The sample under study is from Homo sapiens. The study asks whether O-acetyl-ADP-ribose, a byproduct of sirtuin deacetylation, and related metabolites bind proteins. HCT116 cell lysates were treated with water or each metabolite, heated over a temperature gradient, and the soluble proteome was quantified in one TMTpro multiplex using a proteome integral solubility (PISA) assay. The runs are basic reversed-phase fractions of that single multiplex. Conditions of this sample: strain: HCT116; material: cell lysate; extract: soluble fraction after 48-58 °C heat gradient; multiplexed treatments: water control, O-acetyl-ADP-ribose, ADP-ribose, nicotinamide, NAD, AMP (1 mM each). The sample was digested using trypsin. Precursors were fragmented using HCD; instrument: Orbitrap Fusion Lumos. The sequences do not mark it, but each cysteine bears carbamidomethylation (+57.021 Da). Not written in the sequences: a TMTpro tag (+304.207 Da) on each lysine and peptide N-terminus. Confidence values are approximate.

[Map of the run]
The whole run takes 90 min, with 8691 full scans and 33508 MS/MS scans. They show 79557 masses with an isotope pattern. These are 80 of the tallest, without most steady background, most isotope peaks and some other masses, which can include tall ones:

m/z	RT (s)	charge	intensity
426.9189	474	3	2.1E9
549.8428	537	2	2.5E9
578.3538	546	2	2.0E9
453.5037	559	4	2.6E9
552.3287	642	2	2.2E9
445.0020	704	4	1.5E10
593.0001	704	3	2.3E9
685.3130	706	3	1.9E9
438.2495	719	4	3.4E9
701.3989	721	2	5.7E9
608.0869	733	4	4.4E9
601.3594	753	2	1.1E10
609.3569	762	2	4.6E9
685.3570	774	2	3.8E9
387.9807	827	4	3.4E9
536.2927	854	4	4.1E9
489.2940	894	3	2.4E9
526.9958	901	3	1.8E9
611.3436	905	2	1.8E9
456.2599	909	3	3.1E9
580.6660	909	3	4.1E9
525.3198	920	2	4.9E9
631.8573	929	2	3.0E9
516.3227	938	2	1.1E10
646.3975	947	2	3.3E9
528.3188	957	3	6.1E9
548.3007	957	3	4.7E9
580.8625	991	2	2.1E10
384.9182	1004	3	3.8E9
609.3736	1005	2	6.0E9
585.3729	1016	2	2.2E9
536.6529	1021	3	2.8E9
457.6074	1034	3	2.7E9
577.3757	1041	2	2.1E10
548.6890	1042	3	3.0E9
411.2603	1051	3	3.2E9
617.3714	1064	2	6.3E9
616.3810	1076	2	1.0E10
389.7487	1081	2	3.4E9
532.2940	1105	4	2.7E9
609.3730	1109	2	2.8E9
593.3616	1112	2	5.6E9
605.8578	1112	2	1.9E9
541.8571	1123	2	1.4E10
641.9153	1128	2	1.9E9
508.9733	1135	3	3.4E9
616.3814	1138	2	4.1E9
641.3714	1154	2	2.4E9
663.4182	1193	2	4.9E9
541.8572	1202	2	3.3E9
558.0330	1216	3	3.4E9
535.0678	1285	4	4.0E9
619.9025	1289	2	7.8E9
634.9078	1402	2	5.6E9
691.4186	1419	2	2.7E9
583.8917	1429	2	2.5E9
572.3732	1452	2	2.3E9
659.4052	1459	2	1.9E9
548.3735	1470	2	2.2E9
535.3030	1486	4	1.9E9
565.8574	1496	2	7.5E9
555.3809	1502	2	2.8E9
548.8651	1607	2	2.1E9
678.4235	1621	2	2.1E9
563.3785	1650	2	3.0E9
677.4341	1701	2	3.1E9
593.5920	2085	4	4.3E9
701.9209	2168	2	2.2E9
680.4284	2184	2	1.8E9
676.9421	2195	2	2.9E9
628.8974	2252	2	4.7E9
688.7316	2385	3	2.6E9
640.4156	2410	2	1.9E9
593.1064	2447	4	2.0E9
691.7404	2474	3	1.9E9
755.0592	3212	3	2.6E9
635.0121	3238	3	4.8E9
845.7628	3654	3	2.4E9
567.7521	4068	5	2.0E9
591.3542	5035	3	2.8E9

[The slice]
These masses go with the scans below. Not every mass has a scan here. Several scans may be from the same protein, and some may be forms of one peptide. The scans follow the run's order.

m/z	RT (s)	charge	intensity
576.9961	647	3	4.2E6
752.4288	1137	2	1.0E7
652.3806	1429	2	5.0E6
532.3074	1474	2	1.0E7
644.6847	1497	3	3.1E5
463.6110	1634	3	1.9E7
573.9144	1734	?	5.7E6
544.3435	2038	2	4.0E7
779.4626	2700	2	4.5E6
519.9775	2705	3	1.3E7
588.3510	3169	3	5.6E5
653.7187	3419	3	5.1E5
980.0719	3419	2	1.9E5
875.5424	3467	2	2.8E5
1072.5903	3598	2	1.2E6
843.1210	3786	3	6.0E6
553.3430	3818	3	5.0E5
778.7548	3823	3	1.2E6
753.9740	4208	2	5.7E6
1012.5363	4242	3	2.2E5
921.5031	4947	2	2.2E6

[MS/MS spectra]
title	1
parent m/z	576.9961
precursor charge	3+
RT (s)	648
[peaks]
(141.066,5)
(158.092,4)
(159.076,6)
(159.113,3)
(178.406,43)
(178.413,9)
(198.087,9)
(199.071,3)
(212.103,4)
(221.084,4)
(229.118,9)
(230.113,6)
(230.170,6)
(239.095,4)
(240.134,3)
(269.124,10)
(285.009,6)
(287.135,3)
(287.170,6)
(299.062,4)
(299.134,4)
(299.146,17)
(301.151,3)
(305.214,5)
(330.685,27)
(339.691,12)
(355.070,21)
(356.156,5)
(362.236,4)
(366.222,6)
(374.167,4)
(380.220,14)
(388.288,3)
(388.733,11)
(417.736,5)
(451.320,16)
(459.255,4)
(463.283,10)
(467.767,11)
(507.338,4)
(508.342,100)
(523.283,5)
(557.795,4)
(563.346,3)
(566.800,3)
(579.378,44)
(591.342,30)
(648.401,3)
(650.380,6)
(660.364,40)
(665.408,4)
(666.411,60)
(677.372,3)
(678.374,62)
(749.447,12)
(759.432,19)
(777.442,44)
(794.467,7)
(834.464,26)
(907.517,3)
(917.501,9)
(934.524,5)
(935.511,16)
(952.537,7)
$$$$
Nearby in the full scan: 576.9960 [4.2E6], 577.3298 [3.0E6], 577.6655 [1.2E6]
Sequences that fit:
#1 GTQSVGTQSAGK - 0.99
Protein: E3 SUMO-protein ligase RanBP2 (RANBP2, P49792)
Marked peaks: 141.07 = int(GT-H2O) | 159.08 = int(GT) | 212.10 = int(TQ-H2O) | 230.11 = int(TQ) | 269.12 = int(GTQ-H2O) | 287.14 = int(GTQ) | 305.21 = intact tag | 362.24 = b1 | 374.17 = int(GTQS) | 380.22 = y9³⁺ | 388.73 = y5-H2O²⁺ | 451.32 = y1 | 463.28 = b2 | 467.77 = y7-H2O²⁺ | 508.34 = y2 | 563.35 = a3 | 579.38 = y3 | 591.34 = b3 | 648.40 = y4-H2O | 650.38 = a4 | 660.36 = b4-H2O | 666.41 = y4 | 678.37 = b4 | 749.45 = a5 | 759.43 = b5-H2O | 777.44 = b5 | 794.47 = y5 | 834.46 = b6 | 907.52 = a7 | 917.50 = b7-H2O | 934.52 = y7-H2O | 935.51 = b7 | 952.54 = y7

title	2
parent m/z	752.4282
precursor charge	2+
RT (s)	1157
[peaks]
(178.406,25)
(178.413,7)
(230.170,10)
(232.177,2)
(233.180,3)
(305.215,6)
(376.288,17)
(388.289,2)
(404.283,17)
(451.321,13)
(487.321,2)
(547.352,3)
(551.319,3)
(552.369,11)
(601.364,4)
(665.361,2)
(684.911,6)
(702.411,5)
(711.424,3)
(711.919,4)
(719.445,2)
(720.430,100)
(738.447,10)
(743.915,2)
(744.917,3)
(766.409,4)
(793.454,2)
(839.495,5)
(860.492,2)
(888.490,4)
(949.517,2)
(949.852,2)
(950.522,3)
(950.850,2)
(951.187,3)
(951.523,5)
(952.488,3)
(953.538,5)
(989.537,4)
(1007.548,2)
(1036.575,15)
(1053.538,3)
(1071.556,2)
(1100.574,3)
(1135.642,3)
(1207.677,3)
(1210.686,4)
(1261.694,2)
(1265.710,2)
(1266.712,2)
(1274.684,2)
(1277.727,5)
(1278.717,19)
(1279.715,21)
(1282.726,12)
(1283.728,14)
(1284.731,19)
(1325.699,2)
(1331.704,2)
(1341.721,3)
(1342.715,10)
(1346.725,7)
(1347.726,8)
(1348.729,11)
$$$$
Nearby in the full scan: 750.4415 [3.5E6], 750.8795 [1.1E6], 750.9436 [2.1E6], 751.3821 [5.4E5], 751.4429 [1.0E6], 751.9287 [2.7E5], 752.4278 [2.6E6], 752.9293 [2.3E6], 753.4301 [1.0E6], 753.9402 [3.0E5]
Sequences that fit:
#1 VM[Oxidation]NTWTK - 0.99
Protein: Puromycin-sensitive aminopeptidase (NPEPPS, P55786)
Marked peaks: 305.22 = intact tag | 376.29 = a1 | 404.28 = b1 | 451.32 = y1 | 487.32 = b2-CH4SO | 551.32 = b2 | 552.37 = y2 | 601.36 = b3-CH4SO | 665.36 = b3 | 702.41 = b4-CH4SO | 720.43 = parent-CH4SO²⁺ | 738.45 = y3 | 743.92 = parent-NH3²⁺ | 766.41 = b4 | 839.50 = y4 | 888.49 = b5-CH4SO | 952.49 = b5 | 953.54 = y5 | 989.54 = b6-CH4SO | 1036.58 = y6-CH4SO | 1053.54 = b6 | 1100.57 = y6

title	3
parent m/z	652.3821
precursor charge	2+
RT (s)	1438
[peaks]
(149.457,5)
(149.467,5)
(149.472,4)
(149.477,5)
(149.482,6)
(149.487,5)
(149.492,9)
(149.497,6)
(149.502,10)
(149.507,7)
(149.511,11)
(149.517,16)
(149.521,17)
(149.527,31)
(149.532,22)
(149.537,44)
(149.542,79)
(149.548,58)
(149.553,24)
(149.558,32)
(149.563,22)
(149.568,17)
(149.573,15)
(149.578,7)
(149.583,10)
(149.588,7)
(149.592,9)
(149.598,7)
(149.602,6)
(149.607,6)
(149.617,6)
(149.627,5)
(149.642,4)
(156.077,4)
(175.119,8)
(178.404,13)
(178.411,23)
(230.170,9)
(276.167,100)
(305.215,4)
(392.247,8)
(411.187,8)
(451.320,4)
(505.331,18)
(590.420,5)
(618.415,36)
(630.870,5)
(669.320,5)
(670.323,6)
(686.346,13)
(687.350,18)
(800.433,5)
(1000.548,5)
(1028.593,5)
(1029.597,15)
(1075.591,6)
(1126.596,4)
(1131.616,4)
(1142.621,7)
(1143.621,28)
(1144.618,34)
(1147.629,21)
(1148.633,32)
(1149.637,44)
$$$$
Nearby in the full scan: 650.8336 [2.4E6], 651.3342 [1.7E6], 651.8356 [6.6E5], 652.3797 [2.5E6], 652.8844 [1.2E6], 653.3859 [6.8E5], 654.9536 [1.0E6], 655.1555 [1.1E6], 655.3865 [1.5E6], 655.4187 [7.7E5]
Sequences that fit:
#1 SLLPPTDTR - 0.98
Protein: Oxysterol-binding protein-related protein 3 (OSBPL3, Q9H4L5)
Marked peaks: 175.12 = y1 | 276.17 = y2 | 305.22 = intact tag | 392.25 = b1 | 505.33 = b2 | 590.42 = a3 | 618.42 = b3 | 669.32 = y6-NH3 | 686.35 = y6 | 1028.59 = b7

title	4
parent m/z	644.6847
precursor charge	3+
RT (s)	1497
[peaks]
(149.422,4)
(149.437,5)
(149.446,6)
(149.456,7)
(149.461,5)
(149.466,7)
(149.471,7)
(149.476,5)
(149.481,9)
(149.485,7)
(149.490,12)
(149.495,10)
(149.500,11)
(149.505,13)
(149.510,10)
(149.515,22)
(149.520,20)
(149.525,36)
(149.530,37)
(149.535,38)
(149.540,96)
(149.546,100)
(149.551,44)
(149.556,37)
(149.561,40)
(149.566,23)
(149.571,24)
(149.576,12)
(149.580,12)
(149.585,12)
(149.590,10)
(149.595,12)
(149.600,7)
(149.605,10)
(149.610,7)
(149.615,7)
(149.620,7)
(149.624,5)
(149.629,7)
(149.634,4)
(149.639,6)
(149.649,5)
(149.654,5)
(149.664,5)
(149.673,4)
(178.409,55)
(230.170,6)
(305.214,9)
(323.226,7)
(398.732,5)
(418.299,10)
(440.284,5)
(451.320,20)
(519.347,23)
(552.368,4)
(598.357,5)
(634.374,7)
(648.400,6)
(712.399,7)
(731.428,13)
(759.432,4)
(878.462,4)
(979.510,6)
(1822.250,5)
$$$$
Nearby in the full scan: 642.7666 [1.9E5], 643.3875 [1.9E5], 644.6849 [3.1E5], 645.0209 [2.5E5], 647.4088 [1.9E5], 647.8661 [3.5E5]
Sequences that fit:
#1 ITPDM[Oxidation]TLQNM[Oxidation]K - 0.90
Protein: E3 SUMO-protein ligase RanBP2 (RANBP2, P49792)
Marked peaks: 305.21 = intact tag | 418.30 = b1 | 451.32 = y1 | 519.35 = b2 | 598.36 = y2 | 648.40 = y3-CH4SO | 712.40 = y3 | 731.43 = b4 | 878.46 = b5 | 979.51 = b6

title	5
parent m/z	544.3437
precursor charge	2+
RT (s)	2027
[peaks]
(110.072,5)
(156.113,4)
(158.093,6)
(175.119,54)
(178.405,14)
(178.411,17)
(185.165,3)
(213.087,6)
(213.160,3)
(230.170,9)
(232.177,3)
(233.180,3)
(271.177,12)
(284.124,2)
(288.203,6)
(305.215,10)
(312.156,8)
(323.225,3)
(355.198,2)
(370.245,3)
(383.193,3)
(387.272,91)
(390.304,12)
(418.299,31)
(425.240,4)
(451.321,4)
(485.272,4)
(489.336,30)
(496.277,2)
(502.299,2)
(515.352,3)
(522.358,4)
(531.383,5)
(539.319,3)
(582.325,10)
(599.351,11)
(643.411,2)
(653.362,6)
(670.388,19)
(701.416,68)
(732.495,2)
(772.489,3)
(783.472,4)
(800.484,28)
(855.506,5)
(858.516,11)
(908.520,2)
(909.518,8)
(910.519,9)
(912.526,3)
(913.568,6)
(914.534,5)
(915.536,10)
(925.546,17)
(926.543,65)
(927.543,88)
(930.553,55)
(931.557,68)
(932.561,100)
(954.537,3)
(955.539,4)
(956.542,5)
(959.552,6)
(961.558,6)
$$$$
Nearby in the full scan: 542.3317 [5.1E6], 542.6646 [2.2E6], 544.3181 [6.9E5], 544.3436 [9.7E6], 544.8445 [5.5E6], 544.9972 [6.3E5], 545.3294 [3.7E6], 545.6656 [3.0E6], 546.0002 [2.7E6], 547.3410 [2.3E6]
Sequences that fit:
#1 IAPDVLR - 0.99
Protein: AP-3 complex subunit beta-1 (AP3B1, O00203) (or a close relative)
Marked peaks: 158.09 = y1-NH3 | 175.12 = y1 | 185.17 = int(VL-CO) | 213.09 = int(PD) | 213.16 = int(VL) | 271.18 = y2-NH3 | 284.12 = int(APD) | 288.20 = y2 | 305.22 = intact tag | 312.16 = int(PDV) | 370.25 = y3-NH3 | 383.19 = int(APDV) | 387.27 = y3 | 390.30 = a1 | 418.30 = b1 | 425.24 = int(PDVL) | 485.27 = y4-NH3 | 489.34 = b2 | 502.30 = y4 | 582.33 = y5-NH3 | 599.35 = y5 | 653.36 = y6-NH3 | 670.39 = y6 | 701.42 = b4 | 772.49 = a5 | 800.48 = b5 | 913.57 = b6

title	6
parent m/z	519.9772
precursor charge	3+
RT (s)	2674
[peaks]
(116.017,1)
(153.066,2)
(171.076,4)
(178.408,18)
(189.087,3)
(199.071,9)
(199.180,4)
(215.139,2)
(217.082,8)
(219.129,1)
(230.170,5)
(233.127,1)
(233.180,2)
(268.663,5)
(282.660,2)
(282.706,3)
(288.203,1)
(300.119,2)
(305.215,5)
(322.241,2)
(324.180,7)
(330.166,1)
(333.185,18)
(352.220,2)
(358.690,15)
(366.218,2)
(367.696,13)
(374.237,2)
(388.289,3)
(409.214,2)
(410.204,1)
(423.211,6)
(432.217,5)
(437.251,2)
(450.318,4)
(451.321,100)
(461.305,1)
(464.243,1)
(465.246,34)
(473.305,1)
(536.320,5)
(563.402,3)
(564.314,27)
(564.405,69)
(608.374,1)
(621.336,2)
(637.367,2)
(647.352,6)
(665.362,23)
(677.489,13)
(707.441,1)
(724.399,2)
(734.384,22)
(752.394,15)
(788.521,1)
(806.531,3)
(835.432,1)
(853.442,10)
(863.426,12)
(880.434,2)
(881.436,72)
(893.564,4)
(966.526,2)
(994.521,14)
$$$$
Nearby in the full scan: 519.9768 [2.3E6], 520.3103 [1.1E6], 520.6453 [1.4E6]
Sequences that fit:
#1 CVTSELLK - 0.99
Protein: Eukaryotic translation initiation factor 3 subunit G (EIF3G, O75821)
Marked peaks: 171.08 = int(TS-H2O) | 189.09 = int(TS) | 199.07 = int(SE-H2O) | 217.08 = int(SE) | 282.71 = y2²⁺ | 305.22 = intact tag | 330.17 = int(SEL) | 437.25 = a1 | 451.32 = y1 | 465.25 = b1 | 536.32 = a2 | 564.31 = b2 | 564.41 = y2 | 637.37 = a3 | 647.35 = b3-H2O | 665.36 = b3 | 677.49 = y3 | 724.40 = a4 | 734.38 = b4-H2O | 752.39 = b4 | 788.52 = y4-H2O | 806.53 = y4 | 853.44 = a5 | 863.43 = b5-H2O | 881.44 = b5 | 893.56 = y5 | 966.53 = a6 | 994.52 = b6

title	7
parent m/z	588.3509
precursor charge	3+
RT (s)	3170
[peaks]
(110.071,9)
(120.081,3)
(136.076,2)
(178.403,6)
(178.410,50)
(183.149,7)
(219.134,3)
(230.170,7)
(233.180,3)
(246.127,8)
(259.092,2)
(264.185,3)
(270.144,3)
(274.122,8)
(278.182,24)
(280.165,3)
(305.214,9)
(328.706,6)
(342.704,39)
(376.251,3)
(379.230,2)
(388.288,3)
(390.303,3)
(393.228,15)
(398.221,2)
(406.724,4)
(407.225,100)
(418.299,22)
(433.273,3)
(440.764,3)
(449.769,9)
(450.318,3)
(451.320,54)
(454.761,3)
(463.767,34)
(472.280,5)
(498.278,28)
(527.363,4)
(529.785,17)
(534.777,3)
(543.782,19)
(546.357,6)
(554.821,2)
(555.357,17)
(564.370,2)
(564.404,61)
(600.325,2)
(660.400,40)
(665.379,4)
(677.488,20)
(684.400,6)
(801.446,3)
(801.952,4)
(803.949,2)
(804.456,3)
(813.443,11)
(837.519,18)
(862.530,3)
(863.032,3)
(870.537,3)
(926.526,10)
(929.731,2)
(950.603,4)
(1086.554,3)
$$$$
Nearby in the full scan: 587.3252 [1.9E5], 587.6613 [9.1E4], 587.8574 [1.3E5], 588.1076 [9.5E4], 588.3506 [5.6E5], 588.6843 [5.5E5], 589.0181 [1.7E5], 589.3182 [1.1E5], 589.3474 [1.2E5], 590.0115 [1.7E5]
Sequences that fit:
#1 LHEELCILK - 0.99
Protein: Centrosomal protein of 63 kDa (CEP63, Q96MT8)
Marked peaks: 110.07 = H immonium | 246.13 = int(LC-CO) | 259.09 = int(EE) | 274.12 = int(LC) | 278.18 = b2²⁺ | 305.21 = intact tag | 342.70 = b3²⁺ | 390.30 = a1 | 398.22 = b4-H2O²⁺ | 407.23 = b4²⁺ | 418.30 = b1 | 451.32 = y1 | 454.76 = b5-H2O²⁺ | 463.77 = b5²⁺ | 527.36 = a2 | 534.78 = b6-H2O²⁺ | 543.78 = b6²⁺ | 555.36 = b2 | 564.40 = y2 | 600.33 = b7²⁺ | 677.49 = y3 | 684.40 = b3 | 813.44 = b4 | 837.52 = y4 | 926.53 = b5 | 950.60 = y5 | 1086.55 = b6

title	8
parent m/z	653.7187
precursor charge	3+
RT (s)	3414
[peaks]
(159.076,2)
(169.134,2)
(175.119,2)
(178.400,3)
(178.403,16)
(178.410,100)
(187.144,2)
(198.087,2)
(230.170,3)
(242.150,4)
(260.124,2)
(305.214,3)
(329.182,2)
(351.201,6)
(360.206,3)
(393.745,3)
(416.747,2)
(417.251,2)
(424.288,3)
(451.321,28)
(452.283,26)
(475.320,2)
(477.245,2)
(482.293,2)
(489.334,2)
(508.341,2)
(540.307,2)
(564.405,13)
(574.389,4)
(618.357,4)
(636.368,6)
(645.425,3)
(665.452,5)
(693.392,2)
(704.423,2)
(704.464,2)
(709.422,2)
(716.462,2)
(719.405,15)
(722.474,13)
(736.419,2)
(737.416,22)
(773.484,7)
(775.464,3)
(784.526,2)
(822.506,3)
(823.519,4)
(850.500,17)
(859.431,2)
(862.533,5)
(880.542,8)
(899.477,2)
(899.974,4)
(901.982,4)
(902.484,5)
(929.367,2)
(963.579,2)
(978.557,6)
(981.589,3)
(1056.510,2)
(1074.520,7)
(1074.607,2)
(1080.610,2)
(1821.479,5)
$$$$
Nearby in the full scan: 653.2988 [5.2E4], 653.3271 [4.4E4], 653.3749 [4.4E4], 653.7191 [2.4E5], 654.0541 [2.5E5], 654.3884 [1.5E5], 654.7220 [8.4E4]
Sequences that fit:
#1 FPSTLQTGTGTLK - 0.99
Protein: Puromycin-sensitive aminopeptidase (NPEPPS, P55786) (or a close relative)
Marked peaks: 159.08 = int(TG) | 242.15 = int(LQ) | 260.12 = int(TGT) | 305.21 = intact tag | 424.29 = a1 | 451.32 = y1 | 452.28 = b1 | 482.29 = y7-H2O²⁺ | 564.41 = y2 | 618.36 = b3-H2O | 636.37 = b3 | 665.45 = y3 | 704.46 = y4-H2O | 709.42 = a4 | 719.41 = b4-H2O | 722.47 = y4 | 737.42 = b4 | 822.51 = a5 | 823.52 = y5 | 850.50 = b5 | 862.53 = y6-H2O | 880.54 = y6 | 963.58 = y7-H2O | 978.56 = b6 | 981.59 = y7

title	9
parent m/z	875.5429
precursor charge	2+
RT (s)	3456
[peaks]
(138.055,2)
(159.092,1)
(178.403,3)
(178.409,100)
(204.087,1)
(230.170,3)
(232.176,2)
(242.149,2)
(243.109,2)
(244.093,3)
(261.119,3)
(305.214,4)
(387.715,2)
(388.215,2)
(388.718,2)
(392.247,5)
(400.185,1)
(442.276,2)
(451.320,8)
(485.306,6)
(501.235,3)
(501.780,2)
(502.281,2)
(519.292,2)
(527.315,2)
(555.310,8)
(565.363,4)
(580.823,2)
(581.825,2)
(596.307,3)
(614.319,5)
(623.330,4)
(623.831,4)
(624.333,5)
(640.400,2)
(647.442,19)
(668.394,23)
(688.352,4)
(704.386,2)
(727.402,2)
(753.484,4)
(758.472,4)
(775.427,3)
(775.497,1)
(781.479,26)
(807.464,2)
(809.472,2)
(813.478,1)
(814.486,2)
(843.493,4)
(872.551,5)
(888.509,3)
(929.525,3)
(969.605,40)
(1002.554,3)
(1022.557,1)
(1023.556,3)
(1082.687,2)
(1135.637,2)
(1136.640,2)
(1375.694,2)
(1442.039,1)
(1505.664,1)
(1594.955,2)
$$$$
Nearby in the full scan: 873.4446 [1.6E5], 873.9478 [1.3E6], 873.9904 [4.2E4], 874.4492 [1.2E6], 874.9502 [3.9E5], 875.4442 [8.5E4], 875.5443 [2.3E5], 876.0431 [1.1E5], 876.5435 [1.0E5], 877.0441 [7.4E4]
Sequences that fit:
#1 SYLLPPQPVK - 0.99
Protein: Calcipressin-3 (RCAN3, Q9UKA8)
Marked peaks: 305.21 = intact tag | 392.25 = b1 | 451.32 = y1 | 485.31 = y6²⁺ | 519.29 = int(PPQPV) | 527.32 = a2 | 555.31 = b2 | 640.40 = a3 | 647.44 = y3 | 668.39 = b3 | 753.48 = a4 | 758.47 = y4-NH3 | 775.50 = y4 | 781.48 = b4 | 872.55 = y5 | 969.61 = y6 | 1082.69 = y7

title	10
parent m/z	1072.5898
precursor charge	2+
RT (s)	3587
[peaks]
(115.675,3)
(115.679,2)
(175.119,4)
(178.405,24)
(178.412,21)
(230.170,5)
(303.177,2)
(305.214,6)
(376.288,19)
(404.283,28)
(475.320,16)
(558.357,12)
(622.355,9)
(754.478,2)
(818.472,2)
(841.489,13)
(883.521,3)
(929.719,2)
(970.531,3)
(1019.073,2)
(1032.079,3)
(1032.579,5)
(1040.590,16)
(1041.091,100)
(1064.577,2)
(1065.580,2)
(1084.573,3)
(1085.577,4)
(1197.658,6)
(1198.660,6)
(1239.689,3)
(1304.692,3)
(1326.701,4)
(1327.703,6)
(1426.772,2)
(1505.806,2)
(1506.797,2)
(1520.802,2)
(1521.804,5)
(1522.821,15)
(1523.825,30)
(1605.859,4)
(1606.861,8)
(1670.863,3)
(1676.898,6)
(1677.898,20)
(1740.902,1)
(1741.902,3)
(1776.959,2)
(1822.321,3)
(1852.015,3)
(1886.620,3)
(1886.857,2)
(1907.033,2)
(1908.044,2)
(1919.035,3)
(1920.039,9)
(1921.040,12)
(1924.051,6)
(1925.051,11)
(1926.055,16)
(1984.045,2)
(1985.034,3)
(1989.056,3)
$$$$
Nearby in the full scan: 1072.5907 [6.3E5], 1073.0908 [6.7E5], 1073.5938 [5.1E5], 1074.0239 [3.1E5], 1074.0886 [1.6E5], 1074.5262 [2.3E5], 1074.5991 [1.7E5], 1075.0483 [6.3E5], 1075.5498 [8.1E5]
Sequences that fit:
#1 VAM[Oxidation]PVELNEPLNTLQR - 0.99
Protein: Oxysterol-binding protein-related protein 3 (OSBPL3, Q9H4L5)
Marked peaks: 175.12 = y1 | 303.18 = y2 | 305.21 = intact tag | 376.29 = a1 | 404.28 = b1 | 475.32 = b2 | 558.36 = b3-CH4SO | 622.36 = b3 | 754.48 = b5-CH4SO | 818.47 = b5 | 841.49 = y7 | 883.52 = b6-CH4SO | 970.53 = y8 | 1040.59 = parent-CH4SO²⁺ | 1084.57 = y9 | 1197.66 = y10 | 1198.66 = y10 13C | 1239.69 = b9-CH4SO | 1326.70 = y11 | 1327.70 = y11 13C | 1505.81 = y13-NH3 | 1506.80 = y13-NH3 13C | 1522.82 = y13 | 1605.86 = y14-CH4SO | 1676.90 = y15-CH4SO | 1740.90 = y15

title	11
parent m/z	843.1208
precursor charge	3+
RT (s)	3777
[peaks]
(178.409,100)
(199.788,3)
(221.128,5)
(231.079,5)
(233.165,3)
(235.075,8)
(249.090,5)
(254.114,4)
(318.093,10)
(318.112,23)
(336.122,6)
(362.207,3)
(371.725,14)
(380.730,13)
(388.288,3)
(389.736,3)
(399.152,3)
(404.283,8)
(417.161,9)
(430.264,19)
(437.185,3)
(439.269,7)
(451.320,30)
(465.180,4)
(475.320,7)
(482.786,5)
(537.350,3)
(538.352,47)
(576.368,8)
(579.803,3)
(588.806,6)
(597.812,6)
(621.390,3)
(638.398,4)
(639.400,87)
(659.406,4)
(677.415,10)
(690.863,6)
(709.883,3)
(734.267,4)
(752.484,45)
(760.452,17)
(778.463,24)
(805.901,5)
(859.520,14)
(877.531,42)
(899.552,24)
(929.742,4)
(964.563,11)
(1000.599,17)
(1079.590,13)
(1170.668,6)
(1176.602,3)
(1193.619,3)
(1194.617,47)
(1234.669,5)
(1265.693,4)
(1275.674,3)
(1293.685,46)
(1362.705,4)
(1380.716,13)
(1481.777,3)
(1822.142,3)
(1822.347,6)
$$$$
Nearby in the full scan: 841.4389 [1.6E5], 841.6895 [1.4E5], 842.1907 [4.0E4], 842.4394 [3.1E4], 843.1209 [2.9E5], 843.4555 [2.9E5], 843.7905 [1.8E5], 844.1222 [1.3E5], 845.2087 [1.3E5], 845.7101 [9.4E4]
Sequences that fit:
#1 VATTTVSDDVSM[Oxidation]TFITSK - 0.99
Protein: Eukaryotic translation initiation factor 3 subunit G (EIF3G, O75821)
Marked peaks: 231.08 = int(M[Oxidation]T-H2O) | 235.08 = int(SM[Oxidation]) | 249.09 = int(M[Oxidation]T) | 318.09 = int(SDD) | 318.11 = int(SM[Oxidation]T-H2O) | 336.12 = int(SM[Oxidation]T) | 362.21 = int(TFI) | 404.28 = b1 | 417.16 = int(VSDD) | 451.32 = y1 | 475.32 = b2 | 538.35 = y2 | 576.37 = b3 | 621.39 = y3-H2O | 639.40 = y3 | 659.41 = b4-H2O | 677.42 = b4 | 752.48 = y4 | 760.45 = b5-H2O | 778.46 = b5 | 859.52 = b6-H2O | 877.53 = b6 | 899.55 = y5 | 964.56 = b7 | 1000.60 = y6 | 1079.59 = b8 | 1170.67 = y8-CH4SO | 1176.60 = b9-H2O | 1194.62 = b9 | 1234.67 = y8 | 1265.69 = a10 | 1275.67 = b10-H2O | 1293.69 = b10 | 1362.71 = b11-H2O | 1380.72 = b11

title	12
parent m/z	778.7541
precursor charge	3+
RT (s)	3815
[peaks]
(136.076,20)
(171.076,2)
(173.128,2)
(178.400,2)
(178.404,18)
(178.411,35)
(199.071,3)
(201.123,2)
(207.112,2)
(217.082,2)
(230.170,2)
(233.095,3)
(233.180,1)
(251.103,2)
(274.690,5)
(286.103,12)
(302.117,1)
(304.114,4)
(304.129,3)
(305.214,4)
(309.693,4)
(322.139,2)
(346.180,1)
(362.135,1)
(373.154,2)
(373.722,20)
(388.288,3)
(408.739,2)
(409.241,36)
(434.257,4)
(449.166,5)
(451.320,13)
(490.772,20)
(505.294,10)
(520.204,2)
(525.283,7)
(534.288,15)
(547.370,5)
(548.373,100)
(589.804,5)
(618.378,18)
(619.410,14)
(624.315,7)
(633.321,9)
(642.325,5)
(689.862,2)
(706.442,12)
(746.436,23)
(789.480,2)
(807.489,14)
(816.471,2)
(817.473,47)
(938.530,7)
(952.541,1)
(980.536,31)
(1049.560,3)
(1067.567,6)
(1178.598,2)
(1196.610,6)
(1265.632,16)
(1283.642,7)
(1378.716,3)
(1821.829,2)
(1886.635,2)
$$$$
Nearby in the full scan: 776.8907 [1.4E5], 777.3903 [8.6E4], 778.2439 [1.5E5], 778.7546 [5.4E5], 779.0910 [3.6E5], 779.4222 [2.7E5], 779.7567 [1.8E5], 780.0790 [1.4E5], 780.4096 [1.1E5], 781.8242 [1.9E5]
Sequences that fit:
#1 EAIQAYSESLMTSAPK - 0.99
Protein: Isoform 1 of Scavenger receptor class B member 1 (SCARB1, Q8WTV0-2) (or a close relative)
Marked peaks: 136.08 = Y immonium | 173.13 = int(SL-CO) | 199.07 = int(SE-H2O) | 201.12 = int(SL) | 217.08 = int(SE) | 233.10 = int(MT) | 251.10 = int(YS) | 274.69 = y2²⁺ | 286.10 = int(SES-H2O) | 304.11 = int(SES) | 304.13 = int(AYS-H2O) | 305.21 = intact tag | 322.14 = int(AYS) | 346.18 = int(LMT) | 434.26 = b1 | 451.32 = y1 | 505.29 = b2 | 548.37 = y2 | 618.38 = b3 | 619.41 = y3 | 706.44 = y4 | 746.44 = b4 | 789.48 = y5-H2O | 807.49 = y5 | 817.47 = b5 | 938.53 = y6 | 952.54 = a6 | 980.54 = b6 | 1049.56 = b7-H2O | 1067.57 = b7 | 1178.60 = b8-H2O | 1196.61 = b8 | 1265.63 = b9-H2O | 1283.64 = b9 | 1378.72 = b10-H2O

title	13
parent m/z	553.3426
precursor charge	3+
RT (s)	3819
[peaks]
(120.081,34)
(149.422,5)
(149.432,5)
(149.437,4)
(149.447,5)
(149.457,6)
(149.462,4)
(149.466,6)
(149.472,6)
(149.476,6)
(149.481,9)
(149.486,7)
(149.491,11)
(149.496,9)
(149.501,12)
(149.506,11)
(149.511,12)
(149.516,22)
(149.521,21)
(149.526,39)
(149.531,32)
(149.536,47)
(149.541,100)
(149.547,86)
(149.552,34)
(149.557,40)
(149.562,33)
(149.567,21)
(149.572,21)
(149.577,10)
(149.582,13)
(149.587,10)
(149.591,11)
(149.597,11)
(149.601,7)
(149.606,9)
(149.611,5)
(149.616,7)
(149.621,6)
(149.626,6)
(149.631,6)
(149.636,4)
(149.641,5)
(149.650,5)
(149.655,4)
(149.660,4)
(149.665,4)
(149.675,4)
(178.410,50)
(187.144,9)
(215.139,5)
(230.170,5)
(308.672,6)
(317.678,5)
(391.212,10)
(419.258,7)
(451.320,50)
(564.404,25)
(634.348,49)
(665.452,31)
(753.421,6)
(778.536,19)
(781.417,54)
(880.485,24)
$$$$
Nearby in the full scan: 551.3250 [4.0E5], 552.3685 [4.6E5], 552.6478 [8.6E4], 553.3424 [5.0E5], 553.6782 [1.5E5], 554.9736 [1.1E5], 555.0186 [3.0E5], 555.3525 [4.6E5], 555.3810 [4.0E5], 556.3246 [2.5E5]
Sequences that fit:
#1 NSQFVITLK - 0.99
Protein: E3 SUMO-protein ligase RanBP2 (RANBP2, P49792)
Marked peaks: 120.08 = F immonium | 419.26 = b1 | 451.32 = y1 | 564.40 = y2 | 634.35 = b3 | 665.45 = y3 | 753.42 = a4 | 778.54 = y4 | 781.42 = b4 | 880.49 = b5

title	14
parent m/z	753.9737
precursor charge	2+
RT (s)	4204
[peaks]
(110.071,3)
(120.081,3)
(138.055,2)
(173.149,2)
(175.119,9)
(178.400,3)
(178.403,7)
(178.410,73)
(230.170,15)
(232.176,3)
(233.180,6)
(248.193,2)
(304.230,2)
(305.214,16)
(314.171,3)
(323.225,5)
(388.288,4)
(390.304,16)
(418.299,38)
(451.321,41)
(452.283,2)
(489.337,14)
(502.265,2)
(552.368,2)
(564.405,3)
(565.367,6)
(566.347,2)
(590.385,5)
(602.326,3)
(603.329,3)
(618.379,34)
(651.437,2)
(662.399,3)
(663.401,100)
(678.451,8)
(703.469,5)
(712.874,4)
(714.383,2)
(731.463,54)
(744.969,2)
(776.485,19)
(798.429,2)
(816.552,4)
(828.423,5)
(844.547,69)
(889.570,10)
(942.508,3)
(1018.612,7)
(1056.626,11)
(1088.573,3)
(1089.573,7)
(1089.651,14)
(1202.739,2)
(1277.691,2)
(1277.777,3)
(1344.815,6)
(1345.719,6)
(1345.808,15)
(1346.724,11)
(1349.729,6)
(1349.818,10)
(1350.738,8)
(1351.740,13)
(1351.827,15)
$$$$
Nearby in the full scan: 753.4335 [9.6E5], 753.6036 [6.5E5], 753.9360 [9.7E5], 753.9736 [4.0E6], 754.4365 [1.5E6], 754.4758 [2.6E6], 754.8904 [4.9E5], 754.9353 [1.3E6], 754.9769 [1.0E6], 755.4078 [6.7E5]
Sequences that fit:
#1 IAELLPDK - 0.99
Protein: Protein PRRC1 (PRRC1, Q96M27)
Marked peaks: 305.21 = intact tag | 314.17 = int(AEL) | 390.30 = a1 | 418.30 = b1 | 451.32 = y1 | 489.34 = b2 | 566.35 = y2 | 590.39 = a3 | 618.38 = b3 | 663.40 = y3 | 703.47 = a4 | 731.46 = b4 | 744.97 = parent-H2O²⁺ | 776.49 = y4 | 816.55 = a5 | 844.55 = b5 | 889.57 = y5 | 1018.61 = y6 | 1056.63 = b7 | 1089.65 = y7

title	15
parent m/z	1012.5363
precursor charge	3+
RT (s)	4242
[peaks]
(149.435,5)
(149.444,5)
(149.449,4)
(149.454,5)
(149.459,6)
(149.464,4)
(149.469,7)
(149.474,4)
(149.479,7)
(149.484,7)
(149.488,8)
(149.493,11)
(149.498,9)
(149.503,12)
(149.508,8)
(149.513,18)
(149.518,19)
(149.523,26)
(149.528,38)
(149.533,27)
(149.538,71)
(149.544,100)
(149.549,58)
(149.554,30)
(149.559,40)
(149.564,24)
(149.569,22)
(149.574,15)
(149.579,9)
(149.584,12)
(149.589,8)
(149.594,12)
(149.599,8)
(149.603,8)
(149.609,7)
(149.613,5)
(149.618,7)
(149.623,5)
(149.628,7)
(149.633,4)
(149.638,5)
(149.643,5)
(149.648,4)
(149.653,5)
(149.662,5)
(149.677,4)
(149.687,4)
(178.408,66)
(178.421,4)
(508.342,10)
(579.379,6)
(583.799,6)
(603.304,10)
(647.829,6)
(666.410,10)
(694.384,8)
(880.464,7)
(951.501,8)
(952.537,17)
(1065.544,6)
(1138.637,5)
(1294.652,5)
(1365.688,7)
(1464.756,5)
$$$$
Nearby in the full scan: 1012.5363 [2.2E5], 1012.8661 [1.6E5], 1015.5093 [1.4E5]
Against scan 1, the neutral mass is about 1306.62 Da heavier. The peaks in common include scan 1's y2, y3, y4 and y7.
Sequences that fit:
#1 NFQWANTGAAVFGTQSVGTQSAGK - 0.90
Protein: E3 SUMO-protein ligase RanBP2 (RANBP2, P49792)
Marked peaks: 508.34 = y2 | 579.38 = y3 | 666.41 = y4 | 694.38 = b3 | 880.46 = b4 | 951.50 = b5 | 952.54 = y7 | 1065.54 = b6 | 1138.64 = y9 | 1294.65 = b9 | 1365.69 = b10 | 1464.76 = b11

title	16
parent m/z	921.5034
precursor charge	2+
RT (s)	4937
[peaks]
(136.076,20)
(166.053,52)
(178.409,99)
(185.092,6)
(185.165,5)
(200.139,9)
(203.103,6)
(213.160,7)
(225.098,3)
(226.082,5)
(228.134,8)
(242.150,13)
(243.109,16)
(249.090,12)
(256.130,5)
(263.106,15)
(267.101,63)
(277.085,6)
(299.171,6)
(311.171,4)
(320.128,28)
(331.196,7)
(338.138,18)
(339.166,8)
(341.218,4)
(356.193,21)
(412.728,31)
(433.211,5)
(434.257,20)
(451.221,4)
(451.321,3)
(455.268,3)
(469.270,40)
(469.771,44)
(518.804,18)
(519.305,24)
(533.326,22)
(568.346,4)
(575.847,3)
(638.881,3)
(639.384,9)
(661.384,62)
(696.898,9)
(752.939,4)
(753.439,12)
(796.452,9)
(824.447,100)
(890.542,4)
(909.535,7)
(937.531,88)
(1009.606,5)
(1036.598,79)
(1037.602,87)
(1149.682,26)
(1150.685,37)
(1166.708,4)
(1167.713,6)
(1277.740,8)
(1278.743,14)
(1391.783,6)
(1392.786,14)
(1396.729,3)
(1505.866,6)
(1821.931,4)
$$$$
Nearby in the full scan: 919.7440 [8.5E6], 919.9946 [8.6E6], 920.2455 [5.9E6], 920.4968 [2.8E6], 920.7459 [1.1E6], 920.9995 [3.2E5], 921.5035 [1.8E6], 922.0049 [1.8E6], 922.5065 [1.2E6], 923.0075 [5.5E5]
Sequences that fit:
#1 EVQYIVLQNIATM[Oxidation] - 0.99
Protein: AP-3 complex subunit beta-1 (AP3B1, O00203)
Marked peaks: 136.08 = Y immonium | 166.05 = y1 | 185.17 = int(IV-CO) | 200.14 = int(VQ-CO) | 203.10 = y2-CH4SO | 213.16 = int(IV) | 228.13 = int(VQ) | 242.15 = int(LQ) | 243.11 = int(QN) | 249.09 = y2-H2O | 267.10 = y2 | 299.17 = int(NIA) | 320.13 = y3-H2O | 338.14 = y3 | 341.22 = int(VLQ) | 356.19 = int(LQN) | 433.21 = y4-H2O | 434.26 = b1 | 451.22 = y4 | 533.33 = b2 | 661.38 = b3 | 796.45 = a4 | 824.45 = b4 | 909.54 = a5 | 937.53 = b5 | 1036.60 = b6 | 1037.60 = b6 13C | 1149.68 = b7 | 1150.69 = b7 13C | 1277.74 = b8 | 1391.78 = b9

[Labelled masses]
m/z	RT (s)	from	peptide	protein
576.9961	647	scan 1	GTQSVGTQSAGK	RANBP2
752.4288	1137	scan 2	VM[Oxidation]NTWTK	NPEPPS
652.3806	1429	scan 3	SLLPPTDTR	OSBPL3
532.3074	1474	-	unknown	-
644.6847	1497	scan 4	ITPDM[Oxidation]TLQNM[Oxidation]K	RANBP2
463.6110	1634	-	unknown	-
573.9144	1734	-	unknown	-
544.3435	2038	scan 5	IAPDVLR	AP3B1 (or a close relative)
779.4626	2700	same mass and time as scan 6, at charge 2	CVTSELLK	EIF3G
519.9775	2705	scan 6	CVTSELLK	EIF3G
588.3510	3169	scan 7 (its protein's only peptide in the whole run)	LHEELCILK	CEP63 (rests on one peptide)
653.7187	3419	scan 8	FPSTLQTGTGTLK	NPEPPS (or a close relative)
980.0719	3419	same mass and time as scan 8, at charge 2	FPSTLQTGTGTLK	NPEPPS (or a close relative)
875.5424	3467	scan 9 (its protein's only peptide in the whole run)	SYLLPPQPVK	RCAN3 (rests on one peptide)
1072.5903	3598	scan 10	VAM[Oxidation]PVELNEPLNTLQR	OSBPL3
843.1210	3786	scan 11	VATTTVSDDVSM[Oxidation]TFITSK	EIF3G
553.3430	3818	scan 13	NSQFVITLK	RANBP2
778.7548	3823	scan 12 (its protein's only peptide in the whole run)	EAIQAYSESLMTSAPK	SCARB1 (or a close relative) (rests on one peptide)
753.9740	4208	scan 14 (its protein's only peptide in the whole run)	IAELLPDK	PRRC1 (rests on one peptide)
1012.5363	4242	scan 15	NFQWANTGAAVFGTQSVGTQSAGK	RANBP2
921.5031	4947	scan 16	EVQYIVLQNIATM[Oxidation]	AP3B1

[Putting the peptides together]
- Scans 1, 4, 13 and 15: 4 peptides of E3 SUMO-protein ligase RanBP2 (RANBP2, P49792). These scans cover residues 2386-2396, 2869-2892 and 3169-3177 of its 3224 residues.
- Scans 2 and 8: 2 peptides of Puromycin-sensitive aminopeptidase (NPEPPS, P55786). These scans cover residues 133-145 and 493-499 of its 919 residues. 1 of the peptides could also come from a close relative.
- Scans 3 and 10: 2 peptides of Oxysterol-binding protein-related protein 3 (OSBPL3, Q9H4L5). These scans cover residues 543-558 and 801-809 of its 887 residues.
- Scans 5 and 16: 2 peptides of AP-3 complex subunit beta-1 (AP3B1, O00203). These scans cover residues 348-360 and 513-519 of its 1094 residues. 1 of the peptides could also come from a close relative.
- Scans 6 and 11: 2 peptides of Eukaryotic translation initiation factor 3 subunit G (EIF3G, O75821). These scans cover residues 25-32 and 117-134 of its 320 residues.